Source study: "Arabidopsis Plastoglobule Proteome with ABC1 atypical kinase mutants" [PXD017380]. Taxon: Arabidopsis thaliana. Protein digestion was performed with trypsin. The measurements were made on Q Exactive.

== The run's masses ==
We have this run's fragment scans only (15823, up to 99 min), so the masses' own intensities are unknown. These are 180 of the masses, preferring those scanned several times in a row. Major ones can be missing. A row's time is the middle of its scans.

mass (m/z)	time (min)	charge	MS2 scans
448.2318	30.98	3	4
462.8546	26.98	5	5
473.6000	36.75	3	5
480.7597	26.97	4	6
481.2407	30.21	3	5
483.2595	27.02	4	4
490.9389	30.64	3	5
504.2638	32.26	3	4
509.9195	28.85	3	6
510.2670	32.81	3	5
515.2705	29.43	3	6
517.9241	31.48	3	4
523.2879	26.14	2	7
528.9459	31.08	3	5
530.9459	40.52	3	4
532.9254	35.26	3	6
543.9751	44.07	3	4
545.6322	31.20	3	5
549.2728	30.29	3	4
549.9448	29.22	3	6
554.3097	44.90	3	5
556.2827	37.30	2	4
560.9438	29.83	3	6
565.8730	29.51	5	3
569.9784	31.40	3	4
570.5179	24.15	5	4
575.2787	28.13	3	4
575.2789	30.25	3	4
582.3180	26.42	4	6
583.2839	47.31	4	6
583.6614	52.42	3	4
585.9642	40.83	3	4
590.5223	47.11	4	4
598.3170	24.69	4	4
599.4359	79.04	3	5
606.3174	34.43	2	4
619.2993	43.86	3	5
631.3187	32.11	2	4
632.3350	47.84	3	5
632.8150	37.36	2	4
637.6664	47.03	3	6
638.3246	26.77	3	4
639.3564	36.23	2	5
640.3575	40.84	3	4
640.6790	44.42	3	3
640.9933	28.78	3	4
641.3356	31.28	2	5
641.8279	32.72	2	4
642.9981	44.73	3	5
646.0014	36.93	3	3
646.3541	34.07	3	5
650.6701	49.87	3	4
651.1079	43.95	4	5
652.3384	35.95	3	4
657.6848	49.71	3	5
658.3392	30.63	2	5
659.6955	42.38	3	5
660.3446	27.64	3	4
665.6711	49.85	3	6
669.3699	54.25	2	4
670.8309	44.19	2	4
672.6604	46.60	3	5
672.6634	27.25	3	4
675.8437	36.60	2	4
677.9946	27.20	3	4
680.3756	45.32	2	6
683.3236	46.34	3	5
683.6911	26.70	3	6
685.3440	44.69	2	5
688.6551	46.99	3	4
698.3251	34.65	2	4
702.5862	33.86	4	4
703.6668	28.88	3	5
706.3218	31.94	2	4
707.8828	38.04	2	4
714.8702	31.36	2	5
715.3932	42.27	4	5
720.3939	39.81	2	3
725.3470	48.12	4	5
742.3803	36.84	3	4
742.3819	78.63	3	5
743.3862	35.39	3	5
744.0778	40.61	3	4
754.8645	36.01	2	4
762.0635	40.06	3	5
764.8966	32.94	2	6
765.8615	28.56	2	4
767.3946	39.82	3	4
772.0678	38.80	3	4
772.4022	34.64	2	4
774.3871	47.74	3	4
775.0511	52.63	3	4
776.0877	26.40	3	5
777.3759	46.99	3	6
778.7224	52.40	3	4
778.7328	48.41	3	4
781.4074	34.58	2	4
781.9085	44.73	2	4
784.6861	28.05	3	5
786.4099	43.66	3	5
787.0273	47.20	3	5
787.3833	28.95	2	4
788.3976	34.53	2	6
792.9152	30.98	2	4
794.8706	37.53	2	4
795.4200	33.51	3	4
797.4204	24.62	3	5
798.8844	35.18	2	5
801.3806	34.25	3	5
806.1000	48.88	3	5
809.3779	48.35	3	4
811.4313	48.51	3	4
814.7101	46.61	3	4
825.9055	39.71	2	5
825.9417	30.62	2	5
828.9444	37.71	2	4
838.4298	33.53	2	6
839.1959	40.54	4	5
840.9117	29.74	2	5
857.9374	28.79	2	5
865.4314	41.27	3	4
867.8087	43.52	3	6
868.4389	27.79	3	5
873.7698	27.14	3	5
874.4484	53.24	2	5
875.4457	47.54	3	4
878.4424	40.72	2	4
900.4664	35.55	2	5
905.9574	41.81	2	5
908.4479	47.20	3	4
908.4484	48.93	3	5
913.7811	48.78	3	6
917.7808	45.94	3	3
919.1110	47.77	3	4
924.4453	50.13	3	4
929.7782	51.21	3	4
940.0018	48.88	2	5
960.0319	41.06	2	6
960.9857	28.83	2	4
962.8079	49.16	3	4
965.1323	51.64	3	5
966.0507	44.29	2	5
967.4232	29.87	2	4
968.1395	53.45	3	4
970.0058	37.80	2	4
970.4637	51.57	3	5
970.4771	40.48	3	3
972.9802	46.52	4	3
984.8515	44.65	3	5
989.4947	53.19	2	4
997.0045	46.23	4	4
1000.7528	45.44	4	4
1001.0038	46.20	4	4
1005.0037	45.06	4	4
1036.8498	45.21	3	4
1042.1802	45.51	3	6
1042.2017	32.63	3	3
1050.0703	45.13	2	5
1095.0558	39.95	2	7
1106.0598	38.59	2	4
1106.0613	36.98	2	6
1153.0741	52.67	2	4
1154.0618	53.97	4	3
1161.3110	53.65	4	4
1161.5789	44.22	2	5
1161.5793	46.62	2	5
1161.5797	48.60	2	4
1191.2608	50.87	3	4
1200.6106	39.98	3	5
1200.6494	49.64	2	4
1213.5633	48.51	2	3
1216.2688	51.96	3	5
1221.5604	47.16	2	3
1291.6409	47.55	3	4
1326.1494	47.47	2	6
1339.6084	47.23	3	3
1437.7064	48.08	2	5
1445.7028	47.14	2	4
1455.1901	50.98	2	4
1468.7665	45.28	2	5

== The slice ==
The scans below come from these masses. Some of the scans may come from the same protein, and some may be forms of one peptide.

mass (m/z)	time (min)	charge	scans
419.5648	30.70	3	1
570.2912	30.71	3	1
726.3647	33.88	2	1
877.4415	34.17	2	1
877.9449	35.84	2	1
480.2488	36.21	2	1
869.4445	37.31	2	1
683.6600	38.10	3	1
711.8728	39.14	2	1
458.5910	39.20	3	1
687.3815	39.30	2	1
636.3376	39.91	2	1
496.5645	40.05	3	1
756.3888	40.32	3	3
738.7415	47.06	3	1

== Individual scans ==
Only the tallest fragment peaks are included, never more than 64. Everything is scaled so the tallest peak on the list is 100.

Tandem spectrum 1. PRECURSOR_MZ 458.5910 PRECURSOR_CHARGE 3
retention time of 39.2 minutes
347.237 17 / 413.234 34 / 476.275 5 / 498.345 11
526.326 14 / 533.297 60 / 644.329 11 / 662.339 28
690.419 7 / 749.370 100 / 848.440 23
Ions assigned: 476.28 is y4, 533.30 is y5 +G, 662.34 is y6 +E, 749.37 is y7 +S, 848.44 is y8 +V, 526.33 is b5, 644.33 is y6-H2O
Candidate: GLELLVSEGESIK
Estimated confidence: very high
Source protein: Cytochrome f (petA, P56771)

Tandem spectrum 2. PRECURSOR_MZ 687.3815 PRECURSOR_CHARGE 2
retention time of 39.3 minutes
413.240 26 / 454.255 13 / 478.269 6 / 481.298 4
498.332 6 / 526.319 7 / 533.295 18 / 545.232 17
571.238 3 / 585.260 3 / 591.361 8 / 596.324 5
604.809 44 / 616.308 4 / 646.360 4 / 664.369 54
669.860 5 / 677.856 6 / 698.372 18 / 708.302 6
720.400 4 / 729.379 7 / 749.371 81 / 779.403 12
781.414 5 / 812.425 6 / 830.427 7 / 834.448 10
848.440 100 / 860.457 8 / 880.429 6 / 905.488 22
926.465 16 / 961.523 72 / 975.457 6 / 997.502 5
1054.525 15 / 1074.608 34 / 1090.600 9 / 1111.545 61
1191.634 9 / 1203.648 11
Same neutral mass as scan 1, at another charge and at about the same time. Recurring here: that scan's b5, y5, y7 and y8.
Ions assigned: 533.30 is y5, 749.37 is y7 +SE, 848.44 is y8 +V, 961.52 is y9 +L, 1074.61 is y10 +L, 1203.65 is y11 +E, 413.24 is b4, 526.32 is b5 +L, 830.43 is y8-H2O, 498.33 is a5
Candidate: GLELLVSEGESIK
Estimated confidence: very high
Source protein: Cytochrome f (petA, P56771)
Looks chimeric with: YPGGAFDPLGYSK (2+), giving 664.37 is y6, 708.30 is b7, 926.47 is y8, 975.46 is b10, 997.50 is y9, 1054.53 is y10, 1111.55 is y11

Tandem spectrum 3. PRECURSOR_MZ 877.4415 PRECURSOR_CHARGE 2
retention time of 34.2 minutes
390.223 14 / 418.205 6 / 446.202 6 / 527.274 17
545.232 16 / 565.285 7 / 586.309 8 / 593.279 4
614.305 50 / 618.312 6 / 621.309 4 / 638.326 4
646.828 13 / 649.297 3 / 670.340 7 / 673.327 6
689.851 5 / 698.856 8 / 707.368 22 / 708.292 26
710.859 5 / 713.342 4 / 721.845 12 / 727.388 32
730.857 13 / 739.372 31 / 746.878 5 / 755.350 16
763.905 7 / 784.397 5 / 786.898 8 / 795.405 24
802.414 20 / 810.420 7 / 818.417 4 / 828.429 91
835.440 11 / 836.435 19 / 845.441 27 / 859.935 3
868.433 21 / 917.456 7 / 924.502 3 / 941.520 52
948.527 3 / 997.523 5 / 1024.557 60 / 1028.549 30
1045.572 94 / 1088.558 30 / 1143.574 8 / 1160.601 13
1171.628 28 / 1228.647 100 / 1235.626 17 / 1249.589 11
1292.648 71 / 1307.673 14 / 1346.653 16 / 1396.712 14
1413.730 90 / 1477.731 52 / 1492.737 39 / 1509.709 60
Ions assigned: 527.27 is y4, 614.31 is y5 +S, 727.39 is y6 +L, 828.43 is y7 +T, 941.52 is y8 +I, 1088.56 is y9 +M[Oxidation], 1235.63 is y10 +F, 618.31 is y10 2+, 1292.65 is y11 +G, 646.83 is y11 2+, 710.86 is y12 2+ +Q, 1477.73 is y13 +G, 739.37 is y13 2+, 810.42 is y7-H2O, 924.50 is y8-NH3, 1024.56 is y9-CH4SO, 1171.63 is y10-CH4SO, 1228.65 is y11-CH4SO, 1413.73 is y13-CH4SO, 707.37 is y13-CH4SO 2+, 730.86 is y13-NH3 2+, 786.90 is y14-H2O 2+, 649.30 is b6-NH3, 1346.65 is b12-H2O, 845.44 is p-CH4SO 2+, 868.43 is p-H2O 2+
Candidate: YIGQGFM[Oxidation]ITLSHTNR
Estimated confidence: very high
Source protein: NAD(P)H-quinone oxidoreductase subunit I, chloroplastic (ndhI, P56755)

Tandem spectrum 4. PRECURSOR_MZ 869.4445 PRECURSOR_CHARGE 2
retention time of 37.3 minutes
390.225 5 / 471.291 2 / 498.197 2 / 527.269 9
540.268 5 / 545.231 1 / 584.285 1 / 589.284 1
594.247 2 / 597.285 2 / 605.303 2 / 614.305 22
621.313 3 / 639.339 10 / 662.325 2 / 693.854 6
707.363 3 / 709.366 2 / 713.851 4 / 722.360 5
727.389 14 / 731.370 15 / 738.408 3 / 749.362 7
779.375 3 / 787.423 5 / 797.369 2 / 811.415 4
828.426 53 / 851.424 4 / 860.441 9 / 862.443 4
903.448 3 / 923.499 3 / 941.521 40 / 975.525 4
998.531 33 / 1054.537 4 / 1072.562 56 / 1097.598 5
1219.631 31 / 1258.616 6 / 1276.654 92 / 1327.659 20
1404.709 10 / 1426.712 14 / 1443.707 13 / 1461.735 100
Compared with scan 3, this peptide measures about 15.99 Da lighter. The peaks in common include that scan's y4, y5, y6 and y8. Moved by the same mass, divided by the ion's charge: that scan's y9 to 1072.56, y10 to 1219.63, y11 to 1276.65, y13 to 1461.74, y13 2+ to 731.37.
Ions assigned: 527.27 is y4, 614.31 is y5 +S, 727.39 is y6 +L, 941.52 is y8 +IT, 1072.56 is y9 +M, 1219.63 is y10 +F, 1276.65 is y11 +G, 1404.71 is y12 +Q, 1461.74 is y13 +G, 731.37 is y13 2+, 797.37 is b7, 811.42 is y7-NH3, 693.85 is y12-H2O 2+, 722.36 is y13-H2O 2+, 860.44 is p-H2O 2+
Candidate: YIGQGFMITLSHTNR
Estimated confidence: very high
Source protein: NAD(P)H-quinone oxidoreductase subunit I, chloroplastic (ndhI, P56755)

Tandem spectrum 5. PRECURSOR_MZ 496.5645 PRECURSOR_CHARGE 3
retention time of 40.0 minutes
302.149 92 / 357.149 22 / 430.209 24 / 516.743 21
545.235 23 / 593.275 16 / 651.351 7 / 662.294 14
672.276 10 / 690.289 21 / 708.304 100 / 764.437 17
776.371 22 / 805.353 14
Ions assigned: 302.15 is b3 +VMA, 430.21 is b4 +Q, 662.29 is b6 +TM
Candidate: VMAQTMM[Oxidation]KMEGSK
Estimated confidence: very low
Competing matches: VMAQTMMKM[Oxidation]EGSK, very low; VMAQTM[Oxidation]MKMEGSK, very low; VM[Oxidation]AQTMMKMEGSK, very low
Source protein: Mutator-like transposase (Q9ZQL0), if the peptide is right

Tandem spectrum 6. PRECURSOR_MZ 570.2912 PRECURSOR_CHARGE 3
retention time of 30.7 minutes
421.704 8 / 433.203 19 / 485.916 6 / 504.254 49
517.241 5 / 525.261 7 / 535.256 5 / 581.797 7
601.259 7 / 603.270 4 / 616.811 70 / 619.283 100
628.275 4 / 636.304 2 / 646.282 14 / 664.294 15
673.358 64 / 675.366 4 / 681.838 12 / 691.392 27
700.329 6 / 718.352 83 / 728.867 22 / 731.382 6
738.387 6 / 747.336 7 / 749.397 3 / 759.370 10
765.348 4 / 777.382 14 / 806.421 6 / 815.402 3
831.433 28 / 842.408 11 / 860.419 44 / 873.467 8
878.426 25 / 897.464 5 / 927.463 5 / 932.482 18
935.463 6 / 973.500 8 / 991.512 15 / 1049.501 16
Ions assigned: 504.25 is y5, 619.28 is y6 +D, 718.35 is y7 +V, 831.43 is y8 +I, 932.48 is y9 +T, 535.26 is b5, 664.29 is b6 +E, 777.38 is b7 +I, 878.43 is b8 +T, 991.51 is b9 +I, 517.24 is b5-H2O, 646.28 is b6-H2O, 759.37 is b7-H2O, 860.42 is b8-H2O, 973.50 is b9-H2O, 636.30 is a6
Candidate: EKGGYEITIVDASNGR
Estimated confidence: high
Source protein: Cytochrome f (petA, P56771)

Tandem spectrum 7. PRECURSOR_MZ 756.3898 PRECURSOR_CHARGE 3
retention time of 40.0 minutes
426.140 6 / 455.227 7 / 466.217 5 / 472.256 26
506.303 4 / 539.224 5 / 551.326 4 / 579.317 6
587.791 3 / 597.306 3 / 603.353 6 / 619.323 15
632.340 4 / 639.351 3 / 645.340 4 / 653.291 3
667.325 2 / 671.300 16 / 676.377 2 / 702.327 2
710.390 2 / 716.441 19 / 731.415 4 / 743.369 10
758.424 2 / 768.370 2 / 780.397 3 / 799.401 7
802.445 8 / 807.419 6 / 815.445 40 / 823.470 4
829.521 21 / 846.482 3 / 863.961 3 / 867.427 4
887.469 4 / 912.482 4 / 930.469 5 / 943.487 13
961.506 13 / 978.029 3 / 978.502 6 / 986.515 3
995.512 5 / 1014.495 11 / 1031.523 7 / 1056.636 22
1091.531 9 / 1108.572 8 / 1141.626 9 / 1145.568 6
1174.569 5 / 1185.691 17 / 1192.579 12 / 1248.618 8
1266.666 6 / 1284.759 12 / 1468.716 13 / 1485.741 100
Ions assigned: none made
Candidate: no reliable match

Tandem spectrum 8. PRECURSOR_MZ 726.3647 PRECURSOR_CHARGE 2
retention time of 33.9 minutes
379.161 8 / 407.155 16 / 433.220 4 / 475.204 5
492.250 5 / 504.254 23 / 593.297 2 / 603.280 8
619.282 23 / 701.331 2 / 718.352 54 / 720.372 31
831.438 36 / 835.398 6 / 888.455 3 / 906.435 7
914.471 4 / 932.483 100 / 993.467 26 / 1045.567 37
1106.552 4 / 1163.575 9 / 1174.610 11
Against scan 6, the neutral mass is about 257.14 Da lighter. The peaks in common include scan 6's y5, y6, y7, y8 and y9. Shifted by that mass: scan 6's b6 to 407.16 (b4 here).
Ions assigned: 433.22 is y4, 504.25 is y5 +A, 619.28 is y6 +D, 718.35 is y7 +V, 831.44 is y8 +I, 932.48 is y9 +T, 1045.57 is y10 +I, 1174.61 is y11 +E, 407.16 is b4, 914.47 is y9-H2O, 603.28 is b6-H2O, 379.16 is a4
Candidate: GGYEITIVDASNGR
Estimated confidence: very high
Source protein: Cytochrome f (petA, P56771)

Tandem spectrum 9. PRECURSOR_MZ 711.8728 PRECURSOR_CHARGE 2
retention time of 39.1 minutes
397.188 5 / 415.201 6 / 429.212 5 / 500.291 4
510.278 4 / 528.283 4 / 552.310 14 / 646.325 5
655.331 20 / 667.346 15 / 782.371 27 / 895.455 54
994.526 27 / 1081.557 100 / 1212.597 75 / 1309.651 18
Ions assigned: 552.31 is y4, 667.35 is y5 +D, 782.37 is y6 +D, 895.46 is y7 +I, 994.53 is y8 +V, 1081.56 is y9 +S, 1212.60 is y10 +M, 1309.65 is y11 +P, 655.33 is y11 2+, 528.28 is b5, 646.33 is y11-H2O 2+, 510.28 is b5-H2O, 500.29 is a5, 415.20 is internal-PMSV
Candidate: LPMSVIDDYTIR
Estimated confidence: very high
Source protein: NAD(P)H-quinone oxidoreductase subunit I, chloroplastic (ndhI, P56755)

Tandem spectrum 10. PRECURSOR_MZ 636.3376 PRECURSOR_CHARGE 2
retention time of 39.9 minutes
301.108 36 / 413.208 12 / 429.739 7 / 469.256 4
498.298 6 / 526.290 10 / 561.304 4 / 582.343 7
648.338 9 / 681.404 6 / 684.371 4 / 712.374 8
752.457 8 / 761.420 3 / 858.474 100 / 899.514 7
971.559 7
Ions assigned: 561.30 is y4, 648.34 is y5 +S, 761.42 is y6 +I, 858.47 is y7 +P, 429.74 is y7 2+, 971.56 is y8 +I, 526.29 is internal-PISDL
Candidate: GNEIPISDLWK
Estimated confidence: very high
Source protein: Thioredoxin-like protein AAED1, chloroplastic (At2g37240, Q9ZUU2)

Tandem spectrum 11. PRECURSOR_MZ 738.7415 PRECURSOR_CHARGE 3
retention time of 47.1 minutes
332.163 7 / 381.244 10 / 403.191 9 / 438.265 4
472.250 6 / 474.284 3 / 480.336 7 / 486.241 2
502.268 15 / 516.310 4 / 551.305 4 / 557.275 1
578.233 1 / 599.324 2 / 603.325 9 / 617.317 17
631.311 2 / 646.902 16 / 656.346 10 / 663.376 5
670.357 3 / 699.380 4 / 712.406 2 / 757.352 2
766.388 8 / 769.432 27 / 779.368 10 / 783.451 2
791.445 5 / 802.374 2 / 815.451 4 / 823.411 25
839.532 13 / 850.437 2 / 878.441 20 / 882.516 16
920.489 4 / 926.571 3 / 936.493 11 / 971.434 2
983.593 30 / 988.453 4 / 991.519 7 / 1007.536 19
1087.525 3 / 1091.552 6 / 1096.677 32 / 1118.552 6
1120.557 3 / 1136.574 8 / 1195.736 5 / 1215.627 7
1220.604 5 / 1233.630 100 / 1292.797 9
Ions assigned: none made
Candidate: not identified
Seems to contain ions of: LGEHNIDVLEGNEQFINAAK (3+), giving 516.31 is y5, 779.37 is b7, 791.45 is y7, 878.44 is b8, 920.49 is y8, 991.52 is b9, 1091.55 is y10, 1120.56 is b10

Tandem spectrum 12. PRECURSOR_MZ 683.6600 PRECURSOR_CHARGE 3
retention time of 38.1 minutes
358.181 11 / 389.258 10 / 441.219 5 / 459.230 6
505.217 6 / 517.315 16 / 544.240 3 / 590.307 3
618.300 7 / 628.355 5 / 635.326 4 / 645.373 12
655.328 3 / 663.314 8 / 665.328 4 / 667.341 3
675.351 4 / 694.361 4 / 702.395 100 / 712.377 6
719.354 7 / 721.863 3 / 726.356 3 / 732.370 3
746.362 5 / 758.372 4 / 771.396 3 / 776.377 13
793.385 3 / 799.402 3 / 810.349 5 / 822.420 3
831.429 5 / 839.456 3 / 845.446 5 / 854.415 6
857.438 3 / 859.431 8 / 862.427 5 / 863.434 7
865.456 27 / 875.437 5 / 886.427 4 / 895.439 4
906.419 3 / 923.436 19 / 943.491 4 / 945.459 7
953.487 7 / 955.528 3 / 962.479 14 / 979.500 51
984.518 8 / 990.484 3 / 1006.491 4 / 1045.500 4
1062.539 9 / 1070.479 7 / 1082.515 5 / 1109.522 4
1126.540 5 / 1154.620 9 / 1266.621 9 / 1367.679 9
Ions assigned: 389.26 is y3 +TLR, 517.32 is y4 +Q, 645.37 is y5 +Q, 702.40 is y6 +G, 865.46 is y7 +Y, 979.50 is y8 +N, 1126.54 is y9 +M[Oxidation], 854.42 is y14 2+, 505.22 is b4, 618.30 is b5 +I, 719.35 is b6 +T, 776.38 is b7 +G, 923.44 is b8 +F, 1070.48 is b9 +M[Oxidation], 628.36 is y5-NH3, 962.48 is y8-NH3, 1062.54 is y9-CH4SO, 1109.52 is y9-NH3, 1367.68 is y12-CH4SO, 758.37 is b7-H2O, 590.31 is a5
Candidate: MLPM[Dioxidation]ITGFM[Oxidation]NYGQQTLR
Estimated confidence: low
Competing matches: M[Dioxidation]LPMITGFM[Oxidation]NYGQQTLR, low
Source protein: NAD(P)H-quinone oxidoreductase subunit I, chloroplastic (ndhI, P56755)

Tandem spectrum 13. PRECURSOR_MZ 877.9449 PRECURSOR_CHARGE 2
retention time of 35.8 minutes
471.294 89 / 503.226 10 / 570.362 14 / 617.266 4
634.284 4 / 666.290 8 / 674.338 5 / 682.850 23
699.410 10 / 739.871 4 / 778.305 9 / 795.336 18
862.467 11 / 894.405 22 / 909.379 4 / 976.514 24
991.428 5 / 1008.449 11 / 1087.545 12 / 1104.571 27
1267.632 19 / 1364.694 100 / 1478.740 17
Ions assigned: 471.29 is y4, 570.36 is y5 +V, 699.41 is y6 +E, 862.47 is y7 +Y, 976.51 is y8 +N, 1104.57 is y9 +Q, 1267.63 is y10 +Y, 1364.69 is y11 +P, 682.85 is y11 2+, 1478.74 is y12 +N, 739.87 is y12 2+, 1087.55 is y9-NH3, 674.34 is y11-NH3 2+, 634.28 is b5-NH3, 503.23 is internal-NPYQ, 666.29 is internal-PYQNY, 795.34 is internal-PYQNYE
Candidate: LYNPYQNYEVPINK
Estimated confidence: very high
Source protein: Mitochondrial import inner membrane translocase subunit TIM23-2 (TIM23-2, Q38820)

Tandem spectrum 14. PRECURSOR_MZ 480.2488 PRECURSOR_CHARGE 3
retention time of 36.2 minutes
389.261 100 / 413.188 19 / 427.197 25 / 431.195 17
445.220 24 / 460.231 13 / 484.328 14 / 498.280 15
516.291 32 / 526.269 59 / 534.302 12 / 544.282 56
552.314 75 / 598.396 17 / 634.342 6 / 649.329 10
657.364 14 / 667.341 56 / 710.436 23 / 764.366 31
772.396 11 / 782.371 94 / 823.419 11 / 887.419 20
Relative to scan 9, this peptide measures about 15.99 Da heavier. Recurring here: scan 9's y4, y5 and y6. Shifted by that mass: that scan's b5 to 544.28.
Ions assigned: 552.31 is y4, 667.34 is y5 +D, 782.37 is y6 +D, 544.28 is b5, 657.36 is b6 +I, 772.40 is b7 +D, 887.42 is b8 +D, 534.30 is y4-H2O, 649.33 is y5-H2O, 764.37 is y6-H2O, 427.20 is b4-H2O, 526.27 is b5-H2O, 823.42 is b8-CH4SO, 431.20 is internal-PM[Oxidation]SV
Candidate: LPM[Oxidation]SVIDDYTIR
Estimated confidence: high
Source protein: NAD(P)H-quinone oxidoreductase subunit I, chloroplastic (ndhI, P56755)

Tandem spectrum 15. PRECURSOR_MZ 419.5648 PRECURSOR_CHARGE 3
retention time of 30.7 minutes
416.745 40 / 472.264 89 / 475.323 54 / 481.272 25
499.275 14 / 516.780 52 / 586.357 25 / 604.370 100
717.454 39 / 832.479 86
Ions assigned: none made
Candidate: no confident match

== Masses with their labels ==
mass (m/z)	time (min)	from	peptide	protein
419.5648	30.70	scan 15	unassigned	-
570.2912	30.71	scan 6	EKGGYEITIVDASNGR	petA
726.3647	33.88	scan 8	GGYEITIVDASNGR	petA
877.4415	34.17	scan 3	YIGQGFM[Oxidation]ITLSHTNR	ndhI
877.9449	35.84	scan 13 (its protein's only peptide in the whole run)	LYNPYQNYEVPINK	TIM23-2 (rests on one peptide)
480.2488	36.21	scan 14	LPM[Oxidation]SVIDDYTIR	ndhI
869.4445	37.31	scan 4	YIGQGFMITLSHTNR	ndhI
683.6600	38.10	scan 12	MLPM[Dioxidation]ITGFM[Oxidation]NYGQQTLR (site uncertain)	ndhI
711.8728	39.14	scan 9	LPMSVIDDYTIR	ndhI
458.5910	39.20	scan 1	GLELLVSEGESIK	petA
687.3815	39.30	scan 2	GLELLVSEGESIK	petA
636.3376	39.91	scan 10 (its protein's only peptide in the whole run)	GNEIPISDLWK	At2g37240 (rests on one peptide)
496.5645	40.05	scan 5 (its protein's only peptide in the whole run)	VMAQTMM[Oxidation]KMEGSK (only a guess)	Mutator-like transposase (Q9ZQL0), if the peptide is right (rests on one peptide)
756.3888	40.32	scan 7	unassigned	-
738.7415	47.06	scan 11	unassigned	-

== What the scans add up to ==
- Scans 1, 2, 6 and 8: 3 peptides of Cytochrome f (petA, P56771). These scans cover residues 221-236 and 245-257 of its 320 residues.
- Scans 3, 4, 9, 12 and 14: 3 peptides of NAD(P)H-quinone oxidoreductase subunit I, chloroplastic (ndhI, P56755). These scans cover residues 1-17, 21-35 and 145-156 of its 172 residues.